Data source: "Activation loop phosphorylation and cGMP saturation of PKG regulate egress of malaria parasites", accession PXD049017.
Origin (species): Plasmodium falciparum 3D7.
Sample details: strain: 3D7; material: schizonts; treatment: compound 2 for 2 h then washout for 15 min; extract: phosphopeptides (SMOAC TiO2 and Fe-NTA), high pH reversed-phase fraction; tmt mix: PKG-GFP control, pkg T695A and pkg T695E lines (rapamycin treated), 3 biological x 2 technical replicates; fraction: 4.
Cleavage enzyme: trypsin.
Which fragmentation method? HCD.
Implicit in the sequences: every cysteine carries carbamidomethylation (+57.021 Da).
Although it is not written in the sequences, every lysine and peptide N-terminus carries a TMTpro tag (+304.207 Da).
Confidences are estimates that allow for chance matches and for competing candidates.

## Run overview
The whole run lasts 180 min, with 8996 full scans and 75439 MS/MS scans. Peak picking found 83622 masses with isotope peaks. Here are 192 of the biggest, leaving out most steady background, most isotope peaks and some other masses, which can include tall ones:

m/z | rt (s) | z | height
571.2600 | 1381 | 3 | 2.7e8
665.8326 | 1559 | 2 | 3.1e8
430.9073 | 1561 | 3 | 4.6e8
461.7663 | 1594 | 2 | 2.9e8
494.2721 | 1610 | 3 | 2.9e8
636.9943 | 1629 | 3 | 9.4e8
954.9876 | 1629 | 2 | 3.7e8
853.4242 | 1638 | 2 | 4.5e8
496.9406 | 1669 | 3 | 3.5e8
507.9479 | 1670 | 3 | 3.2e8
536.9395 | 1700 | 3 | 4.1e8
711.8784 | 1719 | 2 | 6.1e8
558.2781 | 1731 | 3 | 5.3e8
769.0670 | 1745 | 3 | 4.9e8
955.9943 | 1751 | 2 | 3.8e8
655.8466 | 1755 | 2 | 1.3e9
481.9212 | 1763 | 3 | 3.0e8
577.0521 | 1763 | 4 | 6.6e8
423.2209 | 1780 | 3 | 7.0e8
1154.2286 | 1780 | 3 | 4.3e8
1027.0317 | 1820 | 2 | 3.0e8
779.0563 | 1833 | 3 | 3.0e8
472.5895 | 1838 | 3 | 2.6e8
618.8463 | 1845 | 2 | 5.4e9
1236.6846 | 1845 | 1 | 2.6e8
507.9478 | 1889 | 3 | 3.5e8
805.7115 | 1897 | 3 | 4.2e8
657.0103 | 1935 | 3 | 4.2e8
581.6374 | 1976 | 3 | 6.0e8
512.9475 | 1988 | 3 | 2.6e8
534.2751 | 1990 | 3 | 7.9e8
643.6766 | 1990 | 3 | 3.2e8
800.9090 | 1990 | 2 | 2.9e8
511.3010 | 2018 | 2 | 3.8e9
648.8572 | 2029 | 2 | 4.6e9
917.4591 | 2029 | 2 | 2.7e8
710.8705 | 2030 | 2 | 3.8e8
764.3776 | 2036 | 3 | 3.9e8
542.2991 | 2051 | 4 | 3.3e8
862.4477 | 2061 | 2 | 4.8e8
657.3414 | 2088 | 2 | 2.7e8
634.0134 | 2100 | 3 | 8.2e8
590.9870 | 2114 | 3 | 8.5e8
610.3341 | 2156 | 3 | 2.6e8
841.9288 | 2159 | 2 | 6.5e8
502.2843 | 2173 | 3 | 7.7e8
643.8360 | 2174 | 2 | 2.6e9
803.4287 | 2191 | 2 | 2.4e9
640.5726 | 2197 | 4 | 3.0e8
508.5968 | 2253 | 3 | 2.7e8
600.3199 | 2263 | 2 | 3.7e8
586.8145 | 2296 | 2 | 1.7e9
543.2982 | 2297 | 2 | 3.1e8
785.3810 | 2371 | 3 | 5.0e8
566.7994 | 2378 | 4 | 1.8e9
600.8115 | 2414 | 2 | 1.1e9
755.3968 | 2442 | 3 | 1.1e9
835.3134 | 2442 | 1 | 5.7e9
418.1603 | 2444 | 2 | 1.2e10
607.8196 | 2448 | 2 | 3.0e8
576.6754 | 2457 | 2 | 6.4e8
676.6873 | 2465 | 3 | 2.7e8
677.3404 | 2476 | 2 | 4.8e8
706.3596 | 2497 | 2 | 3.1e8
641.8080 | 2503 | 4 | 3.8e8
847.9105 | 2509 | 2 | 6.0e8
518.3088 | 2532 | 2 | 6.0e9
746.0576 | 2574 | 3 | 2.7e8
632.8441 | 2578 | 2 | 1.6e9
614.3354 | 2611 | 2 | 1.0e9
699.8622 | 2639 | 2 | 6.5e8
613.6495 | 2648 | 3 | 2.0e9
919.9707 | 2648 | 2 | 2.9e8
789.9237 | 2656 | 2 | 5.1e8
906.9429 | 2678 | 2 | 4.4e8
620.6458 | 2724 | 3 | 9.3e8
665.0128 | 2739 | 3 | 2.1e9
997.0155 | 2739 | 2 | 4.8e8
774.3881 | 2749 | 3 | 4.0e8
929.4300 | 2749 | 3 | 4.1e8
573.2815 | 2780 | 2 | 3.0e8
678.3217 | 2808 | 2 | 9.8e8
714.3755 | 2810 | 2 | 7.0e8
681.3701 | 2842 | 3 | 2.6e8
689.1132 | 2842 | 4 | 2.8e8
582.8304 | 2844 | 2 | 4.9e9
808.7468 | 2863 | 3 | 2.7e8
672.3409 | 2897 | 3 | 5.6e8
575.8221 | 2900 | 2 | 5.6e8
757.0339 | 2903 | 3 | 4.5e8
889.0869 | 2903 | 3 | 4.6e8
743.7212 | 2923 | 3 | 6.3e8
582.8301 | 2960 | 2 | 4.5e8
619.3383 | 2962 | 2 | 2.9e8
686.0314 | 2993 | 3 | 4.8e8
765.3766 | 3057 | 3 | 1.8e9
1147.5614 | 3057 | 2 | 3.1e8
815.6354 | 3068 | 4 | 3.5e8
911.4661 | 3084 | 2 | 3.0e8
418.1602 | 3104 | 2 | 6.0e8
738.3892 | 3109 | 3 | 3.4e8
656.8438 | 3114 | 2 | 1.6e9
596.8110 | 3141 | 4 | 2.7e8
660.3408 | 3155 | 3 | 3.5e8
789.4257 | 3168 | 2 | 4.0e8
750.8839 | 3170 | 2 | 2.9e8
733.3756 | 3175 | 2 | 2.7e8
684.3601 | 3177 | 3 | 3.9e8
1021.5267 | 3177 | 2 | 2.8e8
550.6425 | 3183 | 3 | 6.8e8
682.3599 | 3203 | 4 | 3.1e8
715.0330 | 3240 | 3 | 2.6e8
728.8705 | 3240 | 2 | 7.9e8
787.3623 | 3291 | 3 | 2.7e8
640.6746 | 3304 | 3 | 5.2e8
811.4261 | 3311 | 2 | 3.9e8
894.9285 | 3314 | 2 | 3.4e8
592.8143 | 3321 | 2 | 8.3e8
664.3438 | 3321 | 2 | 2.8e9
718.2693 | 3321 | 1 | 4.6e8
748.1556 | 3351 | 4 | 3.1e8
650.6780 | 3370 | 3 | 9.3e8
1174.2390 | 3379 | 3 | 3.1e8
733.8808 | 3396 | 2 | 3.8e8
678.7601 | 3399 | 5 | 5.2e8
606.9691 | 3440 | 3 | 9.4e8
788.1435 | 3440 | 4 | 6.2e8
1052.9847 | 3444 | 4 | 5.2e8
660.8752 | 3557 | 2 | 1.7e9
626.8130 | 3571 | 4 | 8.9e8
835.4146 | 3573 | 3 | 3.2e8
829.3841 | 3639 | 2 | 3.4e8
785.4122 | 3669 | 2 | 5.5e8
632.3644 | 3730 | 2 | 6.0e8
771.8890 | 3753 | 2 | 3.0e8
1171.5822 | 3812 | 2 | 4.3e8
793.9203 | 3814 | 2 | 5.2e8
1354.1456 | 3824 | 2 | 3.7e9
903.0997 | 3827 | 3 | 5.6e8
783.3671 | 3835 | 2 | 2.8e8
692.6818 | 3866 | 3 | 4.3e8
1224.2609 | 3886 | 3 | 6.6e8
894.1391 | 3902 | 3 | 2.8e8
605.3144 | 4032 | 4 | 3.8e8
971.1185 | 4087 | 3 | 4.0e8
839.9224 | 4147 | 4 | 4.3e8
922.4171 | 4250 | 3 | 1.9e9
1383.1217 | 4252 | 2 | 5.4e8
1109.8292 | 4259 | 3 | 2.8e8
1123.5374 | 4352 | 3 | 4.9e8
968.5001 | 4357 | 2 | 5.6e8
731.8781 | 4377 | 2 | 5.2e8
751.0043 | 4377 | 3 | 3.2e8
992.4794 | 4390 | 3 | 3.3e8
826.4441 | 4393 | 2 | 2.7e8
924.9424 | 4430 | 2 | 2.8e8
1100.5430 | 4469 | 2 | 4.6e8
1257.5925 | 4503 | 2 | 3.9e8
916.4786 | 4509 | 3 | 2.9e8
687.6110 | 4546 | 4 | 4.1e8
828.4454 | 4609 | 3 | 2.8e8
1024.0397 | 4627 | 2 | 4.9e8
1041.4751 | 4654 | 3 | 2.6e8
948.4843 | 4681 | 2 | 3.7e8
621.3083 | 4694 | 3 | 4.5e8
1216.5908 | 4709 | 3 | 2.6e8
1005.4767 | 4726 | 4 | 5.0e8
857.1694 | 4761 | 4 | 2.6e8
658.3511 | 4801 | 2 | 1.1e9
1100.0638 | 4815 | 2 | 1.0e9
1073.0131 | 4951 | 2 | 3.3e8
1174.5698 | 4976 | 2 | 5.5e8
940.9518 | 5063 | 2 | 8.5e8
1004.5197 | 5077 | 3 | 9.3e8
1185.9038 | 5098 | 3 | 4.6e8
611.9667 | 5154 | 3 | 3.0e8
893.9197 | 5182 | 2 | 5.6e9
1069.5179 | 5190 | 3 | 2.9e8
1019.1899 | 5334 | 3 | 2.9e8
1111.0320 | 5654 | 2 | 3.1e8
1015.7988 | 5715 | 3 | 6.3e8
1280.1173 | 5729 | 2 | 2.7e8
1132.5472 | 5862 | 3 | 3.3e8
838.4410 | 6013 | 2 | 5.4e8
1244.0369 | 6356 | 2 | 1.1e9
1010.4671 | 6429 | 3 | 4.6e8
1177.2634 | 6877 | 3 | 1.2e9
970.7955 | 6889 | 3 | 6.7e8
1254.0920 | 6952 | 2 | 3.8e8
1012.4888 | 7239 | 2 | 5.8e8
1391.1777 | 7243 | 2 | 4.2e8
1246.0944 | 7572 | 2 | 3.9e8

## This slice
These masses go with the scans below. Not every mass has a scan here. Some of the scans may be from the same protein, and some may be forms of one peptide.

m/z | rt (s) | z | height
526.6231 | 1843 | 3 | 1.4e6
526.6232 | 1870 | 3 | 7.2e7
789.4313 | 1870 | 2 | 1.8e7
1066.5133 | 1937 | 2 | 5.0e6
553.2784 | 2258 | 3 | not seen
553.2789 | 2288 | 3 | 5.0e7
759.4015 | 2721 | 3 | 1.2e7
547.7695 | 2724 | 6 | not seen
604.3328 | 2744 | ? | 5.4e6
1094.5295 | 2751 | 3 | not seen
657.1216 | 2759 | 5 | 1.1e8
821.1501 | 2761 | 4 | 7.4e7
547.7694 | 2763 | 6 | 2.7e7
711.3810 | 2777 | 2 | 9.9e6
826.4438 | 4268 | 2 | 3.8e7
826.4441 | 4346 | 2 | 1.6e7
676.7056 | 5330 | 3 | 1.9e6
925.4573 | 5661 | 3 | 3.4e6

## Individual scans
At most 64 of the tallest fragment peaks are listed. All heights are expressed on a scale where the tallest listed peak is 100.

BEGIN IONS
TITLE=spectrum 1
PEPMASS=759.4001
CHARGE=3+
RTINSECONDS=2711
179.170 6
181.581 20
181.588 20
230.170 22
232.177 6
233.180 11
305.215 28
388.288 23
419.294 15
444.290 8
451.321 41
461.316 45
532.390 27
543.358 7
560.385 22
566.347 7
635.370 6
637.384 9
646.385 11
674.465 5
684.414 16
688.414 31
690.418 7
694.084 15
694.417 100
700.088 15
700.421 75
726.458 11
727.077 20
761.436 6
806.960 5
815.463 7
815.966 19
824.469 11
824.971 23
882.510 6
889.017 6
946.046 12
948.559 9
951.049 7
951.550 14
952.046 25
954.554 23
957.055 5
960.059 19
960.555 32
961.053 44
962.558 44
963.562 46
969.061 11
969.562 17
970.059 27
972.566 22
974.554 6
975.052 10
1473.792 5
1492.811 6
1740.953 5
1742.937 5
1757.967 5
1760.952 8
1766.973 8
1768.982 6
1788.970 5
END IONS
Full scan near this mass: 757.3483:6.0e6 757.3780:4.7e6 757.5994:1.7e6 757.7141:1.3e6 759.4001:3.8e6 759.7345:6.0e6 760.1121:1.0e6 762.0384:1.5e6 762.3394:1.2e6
Matches: {"RVPS[Phospho]SS[Phospho]EKADK": 0.35, "RVPS[Phospho]S[Phospho]SEKADK": 0.25, "RVPSS[Phospho]S[Phospho]EKADK": 0.25}
The fragments leave the site open.
Protein: Uncharacterized protein (PF3D7_0932000, C0H583)
Fragment matches, assuming the first:
305.215,whole tag
451.321,y1
461.316,b1
532.390,a2
543.358,b2-NH3
560.385,b2
566.347,y2
637.384,y3
726.458,b4-H3PO4

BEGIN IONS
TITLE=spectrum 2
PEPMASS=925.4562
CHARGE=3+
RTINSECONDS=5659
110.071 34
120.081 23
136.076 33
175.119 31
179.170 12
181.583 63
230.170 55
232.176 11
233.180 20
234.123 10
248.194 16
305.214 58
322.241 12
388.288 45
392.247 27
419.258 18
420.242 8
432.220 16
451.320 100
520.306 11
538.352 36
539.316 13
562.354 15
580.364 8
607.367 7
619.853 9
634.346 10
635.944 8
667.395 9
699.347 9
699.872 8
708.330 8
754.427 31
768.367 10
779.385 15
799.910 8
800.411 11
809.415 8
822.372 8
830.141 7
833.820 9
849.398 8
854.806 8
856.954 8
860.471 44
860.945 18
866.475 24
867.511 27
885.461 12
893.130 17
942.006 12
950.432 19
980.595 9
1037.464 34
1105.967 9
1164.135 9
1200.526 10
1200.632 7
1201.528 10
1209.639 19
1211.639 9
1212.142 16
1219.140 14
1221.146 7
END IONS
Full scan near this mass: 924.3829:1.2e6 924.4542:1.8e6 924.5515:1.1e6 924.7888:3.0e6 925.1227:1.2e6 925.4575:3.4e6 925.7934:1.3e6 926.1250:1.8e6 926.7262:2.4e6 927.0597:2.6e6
Matches: {"SFCS[Phospho]EKS[Phospho]AEILSESK": 0.99}
Protein: Uncharacterized protein (PF3D7_0932000, C0H583)
Fragment matches:
120.081,imm(F)
305.214,whole tag
392.247,b1
451.320,y1
538.352,y2
539.316,b2
667.395,y3
699.347,b3
754.427,y4
768.367,b4-H3PO4
867.511,y5
980.595,y6

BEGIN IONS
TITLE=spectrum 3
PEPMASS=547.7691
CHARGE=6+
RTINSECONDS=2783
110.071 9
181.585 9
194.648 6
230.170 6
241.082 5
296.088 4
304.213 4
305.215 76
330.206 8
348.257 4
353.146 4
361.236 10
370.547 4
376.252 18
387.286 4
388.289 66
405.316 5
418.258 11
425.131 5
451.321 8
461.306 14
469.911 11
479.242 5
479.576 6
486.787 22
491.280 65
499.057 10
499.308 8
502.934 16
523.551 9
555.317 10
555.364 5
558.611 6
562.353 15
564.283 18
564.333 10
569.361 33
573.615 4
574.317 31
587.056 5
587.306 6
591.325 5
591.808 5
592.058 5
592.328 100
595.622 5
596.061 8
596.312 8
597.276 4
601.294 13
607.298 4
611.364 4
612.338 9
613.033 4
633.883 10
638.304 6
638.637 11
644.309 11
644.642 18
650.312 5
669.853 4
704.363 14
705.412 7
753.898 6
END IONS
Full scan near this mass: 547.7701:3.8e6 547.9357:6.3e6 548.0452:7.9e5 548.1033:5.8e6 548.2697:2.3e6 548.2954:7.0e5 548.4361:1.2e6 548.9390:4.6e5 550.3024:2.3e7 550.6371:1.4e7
Matches: {"ADTLKEES[Phospho]DVS[Phospho]DNHHNNRK": 0.99}
Protein: Splicing factor 1 (PF3D7_1321700, Q8IE99)
Fragment matches:
110.071,imm(H)
304.213,y2++
305.215,whole tag
348.257,a1
361.236,y3++
370.547,y6+++
376.252,b1
418.258,y4++
451.321,y1
486.787,y5++
491.280,b2
555.317,y6++
562.353,internal KE
564.333,a3
569.361,b5++
574.317,b3-H2O
592.328,b3
612.338,y7++
633.883,b6++
669.853,y8++
704.363,y9-H3PO4++
705.412,b4
753.898,y10-H3PO4++

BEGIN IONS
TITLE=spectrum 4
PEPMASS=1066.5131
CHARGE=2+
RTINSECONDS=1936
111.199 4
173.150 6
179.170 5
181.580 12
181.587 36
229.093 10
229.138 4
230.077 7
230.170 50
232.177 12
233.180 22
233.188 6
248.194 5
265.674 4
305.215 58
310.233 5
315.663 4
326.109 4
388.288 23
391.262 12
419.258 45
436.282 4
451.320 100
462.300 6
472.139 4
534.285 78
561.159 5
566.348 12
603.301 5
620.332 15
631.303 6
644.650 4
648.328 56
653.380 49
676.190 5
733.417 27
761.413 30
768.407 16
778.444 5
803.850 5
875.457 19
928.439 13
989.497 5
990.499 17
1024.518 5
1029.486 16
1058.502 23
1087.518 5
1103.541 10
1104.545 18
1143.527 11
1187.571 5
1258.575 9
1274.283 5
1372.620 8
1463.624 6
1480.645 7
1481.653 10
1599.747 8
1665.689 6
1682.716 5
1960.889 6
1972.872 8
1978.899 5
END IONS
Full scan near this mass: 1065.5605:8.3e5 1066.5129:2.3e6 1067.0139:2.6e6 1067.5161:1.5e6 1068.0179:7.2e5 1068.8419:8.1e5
Matches: {"NDNLNNNTCDSDK": 0.99}
Protein: Splicing factor 1 (PF3D7_1321700, Q8IE99)
Fragment matches:
229.093,internal NN
230.077,internal DN
305.215,whole tag
391.262,a1
419.258,b1
451.320,y1
534.285,b2
566.348,y2
620.332,a3
631.303,b3-NH3
648.328,b3
653.380,y3
733.417,a4
761.413,b4
768.407,y4
875.457,b5
928.439,y5
989.497,b6
1029.486,y6
1103.541,b7
1143.527,y7
1187.571,b8-NH3

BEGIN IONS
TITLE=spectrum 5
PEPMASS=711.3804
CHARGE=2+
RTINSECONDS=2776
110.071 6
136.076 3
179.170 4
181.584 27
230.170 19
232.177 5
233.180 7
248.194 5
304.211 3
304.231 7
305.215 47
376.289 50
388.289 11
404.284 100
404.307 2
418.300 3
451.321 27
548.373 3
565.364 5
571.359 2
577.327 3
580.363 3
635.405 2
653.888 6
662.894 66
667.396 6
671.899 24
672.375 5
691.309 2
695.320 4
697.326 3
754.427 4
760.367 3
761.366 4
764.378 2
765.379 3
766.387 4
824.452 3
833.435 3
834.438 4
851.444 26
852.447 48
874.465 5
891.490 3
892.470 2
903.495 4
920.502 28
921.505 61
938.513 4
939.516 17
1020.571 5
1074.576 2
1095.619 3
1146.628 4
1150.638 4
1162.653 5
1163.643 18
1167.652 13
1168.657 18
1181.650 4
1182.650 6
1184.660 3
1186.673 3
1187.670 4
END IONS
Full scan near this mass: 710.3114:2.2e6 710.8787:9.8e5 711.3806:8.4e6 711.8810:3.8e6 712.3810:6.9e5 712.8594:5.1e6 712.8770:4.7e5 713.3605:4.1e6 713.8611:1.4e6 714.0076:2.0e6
Matches: {"VPS[Phospho]SSEK": 0.95}
Protein: Uncharacterized protein (PF3D7_0932000, C0H583)
Fragment matches:
305.215,whole tag
376.289,a1
404.284,b1
451.321,y1
580.363,y2
667.396,y3
754.427,y4
920.502,y6-H3PO4

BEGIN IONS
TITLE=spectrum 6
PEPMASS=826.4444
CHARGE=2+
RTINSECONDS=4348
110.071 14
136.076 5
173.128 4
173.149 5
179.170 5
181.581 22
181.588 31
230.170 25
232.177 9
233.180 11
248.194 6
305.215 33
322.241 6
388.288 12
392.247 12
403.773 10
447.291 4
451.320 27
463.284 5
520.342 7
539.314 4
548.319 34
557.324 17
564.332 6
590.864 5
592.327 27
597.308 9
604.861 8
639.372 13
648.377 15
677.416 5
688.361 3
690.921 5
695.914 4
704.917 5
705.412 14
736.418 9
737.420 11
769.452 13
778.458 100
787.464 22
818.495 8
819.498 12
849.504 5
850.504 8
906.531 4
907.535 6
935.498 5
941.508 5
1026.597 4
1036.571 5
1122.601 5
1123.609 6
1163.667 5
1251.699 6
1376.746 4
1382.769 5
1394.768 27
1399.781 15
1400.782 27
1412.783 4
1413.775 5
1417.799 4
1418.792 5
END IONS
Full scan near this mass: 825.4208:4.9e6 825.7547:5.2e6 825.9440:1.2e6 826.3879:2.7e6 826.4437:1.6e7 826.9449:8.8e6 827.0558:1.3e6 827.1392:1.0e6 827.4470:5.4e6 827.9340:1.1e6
Matches: {"SAEILSES[Phospho]K": 0.90, "SAEILS[Phospho]ESK": 0.10}
The fragments leave the site open.
Protein: Uncharacterized protein (PF3D7_0932000, C0H583)
Fragment matches, assuming the first:
305.215,whole tag
392.247,b1
451.320,y1
463.284,b2
520.342,y2-H3PO4
564.332,a3
592.327,b3
677.416,a4
705.412,b4
736.418,y4-H3PO4
818.495,b5
849.504,y5-H3PO4

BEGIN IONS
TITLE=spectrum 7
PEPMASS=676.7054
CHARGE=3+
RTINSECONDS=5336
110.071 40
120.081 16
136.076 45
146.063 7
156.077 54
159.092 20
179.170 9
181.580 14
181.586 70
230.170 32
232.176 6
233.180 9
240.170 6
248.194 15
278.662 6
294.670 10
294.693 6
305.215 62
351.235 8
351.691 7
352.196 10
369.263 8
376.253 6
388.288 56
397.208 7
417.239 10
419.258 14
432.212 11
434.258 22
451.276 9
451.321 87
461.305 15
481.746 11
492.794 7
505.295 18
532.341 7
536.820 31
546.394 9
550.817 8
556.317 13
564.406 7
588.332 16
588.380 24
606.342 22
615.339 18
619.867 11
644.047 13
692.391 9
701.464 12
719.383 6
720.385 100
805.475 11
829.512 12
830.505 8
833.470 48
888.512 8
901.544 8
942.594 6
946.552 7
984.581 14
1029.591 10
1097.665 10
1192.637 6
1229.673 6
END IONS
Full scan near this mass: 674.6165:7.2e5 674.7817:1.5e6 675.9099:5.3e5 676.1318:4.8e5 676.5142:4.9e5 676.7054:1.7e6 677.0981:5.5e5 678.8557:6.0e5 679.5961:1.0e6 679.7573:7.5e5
Matches: {"EATNILT[Phospho]AELKH": 0.99}
Protein: Small ribosomal subunit protein eS1 (RPS3A, O97313)
Fragment matches:
110.071,imm(H)
156.077,y1
294.693,y2++
305.215,whole tag
351.235,y3++
434.258,b1
451.276,y5++
492.794,y6-H3PO4++
505.295,b2
588.332,b3-H2O
588.380,y2
606.342,b3
644.047,prec-H3PO4+++
692.391,a4
701.464,y3
720.385,b4
805.475,a5
830.505,y4
833.470,b5
901.544,y5
946.552,b6
984.581,y6-H3PO4
1029.591,b7-H3PO4
1097.665,y7-H3PO4
1229.673,b9-H3PO4

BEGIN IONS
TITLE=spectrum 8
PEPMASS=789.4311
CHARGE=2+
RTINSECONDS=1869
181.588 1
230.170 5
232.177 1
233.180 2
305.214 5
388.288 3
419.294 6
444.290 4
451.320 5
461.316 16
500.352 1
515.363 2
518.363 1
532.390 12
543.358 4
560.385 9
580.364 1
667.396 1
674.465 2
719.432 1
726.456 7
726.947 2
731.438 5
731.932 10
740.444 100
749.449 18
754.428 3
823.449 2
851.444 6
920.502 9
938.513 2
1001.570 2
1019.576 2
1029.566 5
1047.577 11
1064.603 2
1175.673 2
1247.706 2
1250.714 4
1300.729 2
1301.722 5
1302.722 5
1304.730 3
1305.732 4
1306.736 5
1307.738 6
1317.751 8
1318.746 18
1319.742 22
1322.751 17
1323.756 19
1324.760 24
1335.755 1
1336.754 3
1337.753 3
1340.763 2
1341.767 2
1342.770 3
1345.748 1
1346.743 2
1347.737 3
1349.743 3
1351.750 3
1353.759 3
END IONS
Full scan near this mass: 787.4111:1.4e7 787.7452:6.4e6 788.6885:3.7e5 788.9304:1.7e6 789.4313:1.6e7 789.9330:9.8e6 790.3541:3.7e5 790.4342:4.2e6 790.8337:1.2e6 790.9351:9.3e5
Relative to scan 5, the neutral mass is about 156.10 Da heavier. Shared peaks include scan 5's y1, y2, y3 and y4. Moved by the same mass: scan 5's b1 to 560.385 (b2 here).
Matches: {"RVPS[Phospho]SSEK": 0.98}
Protein: Uncharacterized protein (PF3D7_0932000, C0H583)
Fragment matches:
305.214,whole tag
451.320,y1
461.316,b1
532.390,a2
543.358,b2-NH3
560.385,b2
580.364,y2
667.396,y3
726.456,b4-H3PO4
740.444,prec-H3PO4++
754.428,y4
823.449,y5-H3PO4
920.502,y6-H3PO4
1019.576,y7-H3PO4
1029.566,b7-H3PO4

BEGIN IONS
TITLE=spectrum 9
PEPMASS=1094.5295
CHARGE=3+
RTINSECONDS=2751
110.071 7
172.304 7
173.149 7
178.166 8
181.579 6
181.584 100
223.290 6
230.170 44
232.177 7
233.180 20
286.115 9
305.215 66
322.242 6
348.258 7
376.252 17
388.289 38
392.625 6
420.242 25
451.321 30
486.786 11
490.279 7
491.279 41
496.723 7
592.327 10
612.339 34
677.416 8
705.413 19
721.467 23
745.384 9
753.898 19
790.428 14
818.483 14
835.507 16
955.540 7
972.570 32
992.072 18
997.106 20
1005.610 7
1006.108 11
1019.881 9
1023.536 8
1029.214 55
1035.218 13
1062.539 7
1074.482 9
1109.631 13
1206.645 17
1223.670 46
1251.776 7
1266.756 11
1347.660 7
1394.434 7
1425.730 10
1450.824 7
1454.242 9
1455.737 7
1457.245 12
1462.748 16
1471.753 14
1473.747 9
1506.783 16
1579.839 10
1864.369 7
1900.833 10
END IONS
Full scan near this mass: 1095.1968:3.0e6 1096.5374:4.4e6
The same neutral mass as scan 3, in a different charge state. The peaks in common include that scan's b1, b2, b3, b4, y1, y5++ and y7++.
Matches: {"ADTLKEES[Phospho]DVS[Phospho]DNHHNNRK": 0.99}
Protein: Splicing factor 1 (PF3D7_1321700, Q8IE99)
Fragment matches:
110.071,imm(H)
305.215,whole tag
348.258,a1
376.252,b1
451.321,y1
486.786,y5++
491.279,b2
592.327,b3
612.339,y7++
677.416,a4
705.413,b4
721.467,y3
753.898,y10-H3PO4++
790.428,b9-H3PO4++
818.483,y4-NH3
835.507,y4
955.540,y5-NH3
972.570,y5
1109.631,y6
1206.645,y7-NH3
1223.670,y7
1266.756,b6
1506.783,y10-H3PO4
1579.839,b9-H3PO4

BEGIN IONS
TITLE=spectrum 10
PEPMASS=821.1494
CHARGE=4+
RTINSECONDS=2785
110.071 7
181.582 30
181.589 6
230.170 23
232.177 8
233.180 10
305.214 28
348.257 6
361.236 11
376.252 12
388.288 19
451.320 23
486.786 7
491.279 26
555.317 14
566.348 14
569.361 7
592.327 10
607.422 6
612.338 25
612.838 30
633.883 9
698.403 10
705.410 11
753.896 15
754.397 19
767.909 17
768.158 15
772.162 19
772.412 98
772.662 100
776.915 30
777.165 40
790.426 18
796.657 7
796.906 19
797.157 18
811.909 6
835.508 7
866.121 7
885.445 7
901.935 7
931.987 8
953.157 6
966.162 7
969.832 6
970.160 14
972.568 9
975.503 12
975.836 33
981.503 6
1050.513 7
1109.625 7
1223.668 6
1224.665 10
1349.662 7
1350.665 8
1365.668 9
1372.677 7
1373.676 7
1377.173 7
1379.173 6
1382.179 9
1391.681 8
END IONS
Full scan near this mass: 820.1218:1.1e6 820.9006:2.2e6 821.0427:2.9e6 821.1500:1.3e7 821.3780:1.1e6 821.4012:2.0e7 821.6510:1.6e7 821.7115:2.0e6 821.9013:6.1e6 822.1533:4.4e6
The same neutral mass as scan 9, at another charge. Shared peaks include scan 9's b4, y1, y4, y5, y5++, y6, y7 and y7++.
Matches: {"ADTLKEES[Phospho]DVS[Phospho]DNHHNNRK": 0.99}
Protein: Splicing factor 1 (PF3D7_1321700, Q8IE99)
Fragment matches:
110.071,imm(H)
305.214,whole tag
348.257,a1
361.236,y3++
376.252,b1
451.320,y1
486.786,y5++
491.279,b2
555.317,y6++
569.361,b5++
592.327,b3
607.422,y2
612.338,y7++
612.838,y7++ 13C
633.883,b6++
698.403,b7++
705.410,b4
753.896,y10-H3PO4++
754.397,y10-H3PO4++ 13C
790.426,b9-H3PO4++
796.657,prec-H3PO4++++
796.906,prec-H3PO4++++ 13C
797.157,prec-H3PO4++++ 13C2
835.508,y4
972.568,y5
1109.625,y6
1223.668,y7

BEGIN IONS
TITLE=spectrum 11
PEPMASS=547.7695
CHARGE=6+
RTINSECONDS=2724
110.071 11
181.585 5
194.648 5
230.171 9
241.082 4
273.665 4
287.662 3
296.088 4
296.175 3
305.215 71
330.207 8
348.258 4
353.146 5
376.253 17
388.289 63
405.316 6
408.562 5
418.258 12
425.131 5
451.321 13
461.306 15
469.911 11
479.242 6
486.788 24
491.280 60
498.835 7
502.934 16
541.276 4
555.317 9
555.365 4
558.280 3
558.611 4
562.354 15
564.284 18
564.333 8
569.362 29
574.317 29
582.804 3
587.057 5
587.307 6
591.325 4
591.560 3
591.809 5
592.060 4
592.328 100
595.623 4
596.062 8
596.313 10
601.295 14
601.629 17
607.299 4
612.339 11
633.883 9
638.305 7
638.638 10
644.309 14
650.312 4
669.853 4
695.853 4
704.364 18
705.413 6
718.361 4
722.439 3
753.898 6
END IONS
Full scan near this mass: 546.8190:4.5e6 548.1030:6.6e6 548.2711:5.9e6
The same precursor as scan 3. Shared peaks include that scan's b5++, b6++, y1, y4++, y5++, y6++, y7++ and y8++.
Matches: {"ADTLKEES[Phospho]DVS[Phospho]DNHHNNRK": 0.99}
Protein: Splicing factor 1 (PF3D7_1321700, Q8IE99)
Fragment matches:
110.071,imm(H)
305.215,whole tag
348.258,a1
376.253,b1
408.562,y7+++
418.258,y4++
451.321,y1
486.788,y5++
491.280,b2
555.317,y6++
562.354,internal KE
564.333,a3
569.362,b5++
574.317,b3-H2O
592.328,b3
612.339,y7++
633.883,b6++
669.853,y8++
704.364,y9-H3PO4++
705.413,b4
753.898,y10-H3PO4++

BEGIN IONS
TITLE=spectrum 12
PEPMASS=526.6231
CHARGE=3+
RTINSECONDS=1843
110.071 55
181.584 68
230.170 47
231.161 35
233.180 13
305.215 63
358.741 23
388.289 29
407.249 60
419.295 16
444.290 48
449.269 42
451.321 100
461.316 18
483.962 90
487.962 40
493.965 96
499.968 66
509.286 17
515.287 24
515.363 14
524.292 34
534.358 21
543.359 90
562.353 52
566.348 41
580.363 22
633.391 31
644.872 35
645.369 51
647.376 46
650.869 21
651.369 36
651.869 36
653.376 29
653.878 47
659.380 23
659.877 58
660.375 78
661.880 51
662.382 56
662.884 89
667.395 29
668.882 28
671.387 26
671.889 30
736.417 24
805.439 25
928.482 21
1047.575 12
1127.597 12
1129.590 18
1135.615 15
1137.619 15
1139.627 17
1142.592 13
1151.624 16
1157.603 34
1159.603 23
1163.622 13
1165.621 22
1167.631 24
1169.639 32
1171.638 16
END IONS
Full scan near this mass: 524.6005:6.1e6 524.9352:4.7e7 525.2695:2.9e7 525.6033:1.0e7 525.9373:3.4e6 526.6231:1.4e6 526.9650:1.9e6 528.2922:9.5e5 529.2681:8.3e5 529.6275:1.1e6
Same neutral mass as scan 8, in a different charge state and at about the same time. A modification may sit on another residue here, which would move the fragments between the two sites. The peaks in common include that scan's b1, y1, y2 and y3.
Matches: {"RVPSS[Phospho]SEK": 0.80, "RVPS[Phospho]SSEK": 0.15}
The fragments leave the site open.
Protein: Uncharacterized protein (PF3D7_0932000, C0H583)
Fragment matches, assuming the first:
231.161,b1++
305.215,whole tag
407.249,b5-H3PO4++
451.321,y1
461.316,b1
493.965,prec-H3PO4+++
515.287,b7-H3PO4++
543.359,b2-NH3
562.353,y2-H2O
580.363,y2
667.395,y3
736.417,y4-H3PO4

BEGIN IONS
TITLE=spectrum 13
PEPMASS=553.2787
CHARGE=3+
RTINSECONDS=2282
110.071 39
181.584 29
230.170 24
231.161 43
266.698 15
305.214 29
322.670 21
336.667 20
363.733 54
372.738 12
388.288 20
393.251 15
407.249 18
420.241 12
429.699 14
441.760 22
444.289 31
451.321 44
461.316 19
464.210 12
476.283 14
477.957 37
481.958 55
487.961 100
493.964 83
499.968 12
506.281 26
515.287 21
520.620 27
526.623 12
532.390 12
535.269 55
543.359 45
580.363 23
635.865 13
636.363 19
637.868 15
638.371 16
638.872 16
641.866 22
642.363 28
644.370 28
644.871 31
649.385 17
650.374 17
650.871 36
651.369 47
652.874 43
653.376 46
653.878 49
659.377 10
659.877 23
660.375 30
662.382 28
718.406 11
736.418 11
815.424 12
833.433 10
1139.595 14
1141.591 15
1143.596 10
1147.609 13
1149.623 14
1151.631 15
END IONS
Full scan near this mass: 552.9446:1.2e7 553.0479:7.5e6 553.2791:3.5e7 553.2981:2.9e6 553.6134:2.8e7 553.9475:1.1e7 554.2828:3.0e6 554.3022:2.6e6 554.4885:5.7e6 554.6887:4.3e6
Compared with scan 8, the neutral mass is about 79.97 Da heavier. Recurring here: that scan's b1, y1 and y2.
Matches: {"RVPS[Phospho]SS[Phospho]EK": 0.95}
Protein: Uncharacterized protein (PF3D7_0932000, C0H583)
Fragment matches:
231.161,b1++
305.214,whole tag
363.733,b4-H3PO4++
407.249,b5-H3PO4++
451.321,y1
461.316,b1
520.620,prec-H3PO4+++
532.390,a2
543.359,b2-NH3
580.363,y2
649.385,y3-H3PO4
736.418,y4-H3PO4

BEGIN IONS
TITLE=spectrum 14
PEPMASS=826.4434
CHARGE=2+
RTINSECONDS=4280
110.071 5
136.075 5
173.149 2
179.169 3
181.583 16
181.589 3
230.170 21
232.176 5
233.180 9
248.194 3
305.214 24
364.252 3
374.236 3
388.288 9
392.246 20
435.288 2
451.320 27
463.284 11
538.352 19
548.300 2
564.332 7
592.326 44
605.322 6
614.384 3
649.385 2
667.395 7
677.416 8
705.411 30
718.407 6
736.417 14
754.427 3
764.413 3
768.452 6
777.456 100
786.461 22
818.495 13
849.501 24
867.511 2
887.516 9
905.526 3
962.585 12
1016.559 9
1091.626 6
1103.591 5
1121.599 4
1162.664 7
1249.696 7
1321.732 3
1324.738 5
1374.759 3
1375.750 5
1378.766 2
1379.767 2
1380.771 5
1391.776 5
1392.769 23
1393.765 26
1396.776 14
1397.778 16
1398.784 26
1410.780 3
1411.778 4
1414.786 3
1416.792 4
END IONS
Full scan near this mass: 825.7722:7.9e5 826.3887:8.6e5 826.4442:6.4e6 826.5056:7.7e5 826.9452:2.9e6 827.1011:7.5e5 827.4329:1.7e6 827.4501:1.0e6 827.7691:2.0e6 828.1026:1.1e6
The same precursor as scan 6. A modification may sit on another residue here, which would move the fragments between the two sites. Recurring here: that scan's b1, b2, b3, b4, b5 and y1.
Matches: {"SAEILS[Phospho]ESK": 0.99}
Protein: Uncharacterized protein (PF3D7_0932000, C0H583)
Fragment matches:
305.214,whole tag
364.252,a1
392.246,b1
435.288,a2
451.320,y1
463.284,b2
538.352,y2
564.332,a3
592.326,b3
649.385,y3-H2O
667.395,y3
677.416,a4
705.411,b4
736.417,y4-H3PO4
777.456,prec-H3PO4++
818.495,b5
849.501,y5-H3PO4
887.516,b6-H3PO4
962.585,y6-H3PO4
1016.559,b7-H3PO4
1091.626,y7-H3PO4
1103.591,b8-H3PO4
1162.664,y8-H3PO4

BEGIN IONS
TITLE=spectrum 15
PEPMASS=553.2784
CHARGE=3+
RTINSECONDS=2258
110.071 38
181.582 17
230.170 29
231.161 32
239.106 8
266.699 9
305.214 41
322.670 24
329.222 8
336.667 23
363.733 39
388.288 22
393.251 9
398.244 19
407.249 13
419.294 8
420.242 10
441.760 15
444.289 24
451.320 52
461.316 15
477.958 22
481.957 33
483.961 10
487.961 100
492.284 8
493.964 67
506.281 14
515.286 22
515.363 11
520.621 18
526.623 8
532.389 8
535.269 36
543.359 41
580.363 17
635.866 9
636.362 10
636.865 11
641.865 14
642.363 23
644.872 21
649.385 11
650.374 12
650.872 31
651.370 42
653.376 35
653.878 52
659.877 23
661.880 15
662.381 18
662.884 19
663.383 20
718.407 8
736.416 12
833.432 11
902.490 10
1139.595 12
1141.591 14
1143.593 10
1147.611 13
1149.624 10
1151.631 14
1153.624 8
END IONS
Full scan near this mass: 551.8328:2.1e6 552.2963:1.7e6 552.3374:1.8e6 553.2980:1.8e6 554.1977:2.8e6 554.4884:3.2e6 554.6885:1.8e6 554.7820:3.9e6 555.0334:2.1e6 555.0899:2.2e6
Same precursor as scan 13 and at about the same time. Shared peaks include scan 13's b1, b1++, y1 and y2.
Matches: {"RVPS[Phospho]SS[Phospho]EK": 0.95}
Protein: Uncharacterized protein (PF3D7_0932000, C0H583)
Fragment matches:
231.161,b1++
305.214,whole tag
329.222,b3++
363.733,b4-H3PO4++
407.249,b5-H3PO4++
451.320,y1
461.316,b1
520.621,prec-H3PO4+++
532.389,a2
543.359,b2-NH3
580.363,y2
649.385,y3-H3PO4
736.416,y4-H3PO4

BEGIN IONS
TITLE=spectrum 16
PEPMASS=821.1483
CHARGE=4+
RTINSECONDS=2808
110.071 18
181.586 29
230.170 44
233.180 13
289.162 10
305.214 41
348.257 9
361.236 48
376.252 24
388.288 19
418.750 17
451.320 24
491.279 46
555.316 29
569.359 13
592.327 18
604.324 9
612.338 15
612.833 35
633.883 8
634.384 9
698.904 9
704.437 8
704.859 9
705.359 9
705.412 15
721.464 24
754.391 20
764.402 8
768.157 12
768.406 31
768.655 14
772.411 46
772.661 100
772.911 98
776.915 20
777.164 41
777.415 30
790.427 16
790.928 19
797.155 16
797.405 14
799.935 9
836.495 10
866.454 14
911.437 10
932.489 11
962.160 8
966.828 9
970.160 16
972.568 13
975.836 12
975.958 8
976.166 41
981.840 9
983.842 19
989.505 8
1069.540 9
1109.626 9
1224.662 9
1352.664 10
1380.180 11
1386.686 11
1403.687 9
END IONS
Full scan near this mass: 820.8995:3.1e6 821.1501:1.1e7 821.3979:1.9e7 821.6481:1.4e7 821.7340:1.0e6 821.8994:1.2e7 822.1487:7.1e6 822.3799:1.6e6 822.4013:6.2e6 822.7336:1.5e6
Same neutral mass as scan 9, at another charge. Recurring here: scan 9's b2, b3, b4, y1, y3, y5, y6 and y7++.
Matches: {"ADTLKEES[Phospho]DVS[Phospho]DNHHNNRK": 0.99}
Protein: Splicing factor 1 (PF3D7_1321700, Q8IE99)
Fragment matches:
110.071,imm(H)
305.214,whole tag
348.257,a1
361.236,y3++
376.252,b1
451.320,y1
491.279,b2
555.316,y6++
569.359,b5++
592.327,b3
612.338,y7++
633.883,b6++
634.384,b6++ 13C
704.437,y3-NH3
705.412,b4
721.464,y3
790.427,b9-H3PO4++
790.928,b9-H3PO4++ 13C
972.568,y5
1109.626,y6

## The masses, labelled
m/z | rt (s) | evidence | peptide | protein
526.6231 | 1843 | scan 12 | RVPSS[Phospho]SEK (site uncertain) | Uncharacterized protein (C0H583)
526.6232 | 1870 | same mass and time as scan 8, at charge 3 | RVPS[Phospho]SSEK | Uncharacterized protein (C0H583)
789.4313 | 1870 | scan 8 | RVPS[Phospho]SSEK | Uncharacterized protein (C0H583)
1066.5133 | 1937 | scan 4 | NDNLNNNTCDSDK | Splicing factor 1 (Q8IE99)
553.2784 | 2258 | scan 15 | RVPS[Phospho]SS[Phospho]EK | Uncharacterized protein (C0H583)
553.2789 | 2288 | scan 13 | RVPS[Phospho]SS[Phospho]EK | Uncharacterized protein (C0H583)
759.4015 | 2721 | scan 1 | RVPS[Phospho]SS[Phospho]EKADK (site uncertain) | Uncharacterized protein (C0H583)
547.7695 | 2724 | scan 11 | ADTLKEES[Phospho]DVS[Phospho]DNHHNNRK | Splicing factor 1 (Q8IE99)
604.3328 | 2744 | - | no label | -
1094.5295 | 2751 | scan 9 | ADTLKEES[Phospho]DVS[Phospho]DNHHNNRK | Splicing factor 1 (Q8IE99)
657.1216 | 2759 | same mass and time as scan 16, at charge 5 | ADTLKEES[Phospho]DVS[Phospho]DNHHNNRK | Splicing factor 1 (Q8IE99)
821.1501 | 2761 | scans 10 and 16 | ADTLKEES[Phospho]DVS[Phospho]DNHHNNRK | Splicing factor 1 (Q8IE99)
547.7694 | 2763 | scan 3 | ADTLKEES[Phospho]DVS[Phospho]DNHHNNRK | Splicing factor 1 (Q8IE99)
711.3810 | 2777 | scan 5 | VPS[Phospho]SSEK | Uncharacterized protein (C0H583)
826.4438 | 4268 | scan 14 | SAEILS[Phospho]ESK | Uncharacterized protein (C0H583)
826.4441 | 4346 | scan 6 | SAEILSES[Phospho]K (site uncertain) | Uncharacterized protein (C0H583)
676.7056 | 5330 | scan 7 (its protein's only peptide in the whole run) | EATNILT[Phospho]AELKH | RPS3A (rests on one peptide)
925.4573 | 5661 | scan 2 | SFCS[Phospho]EKS[Phospho]AEILSESK | Uncharacterized protein (C0H583)

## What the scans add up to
- Scans 1, 2, 5, 6, 8, 12, 13, 14 and 15: 5 peptides of Uncharacterized protein (PF3D7_0932000, C0H583). These scans cover residues 13-38 of its 102 residues.
- Scans 3, 4, 9, 10, 11 and 16: 2 peptides of Splicing factor 1 (PF3D7_1321700, Q8IE99). These scans cover residues 42-54 and 165-183 of its 864 residues.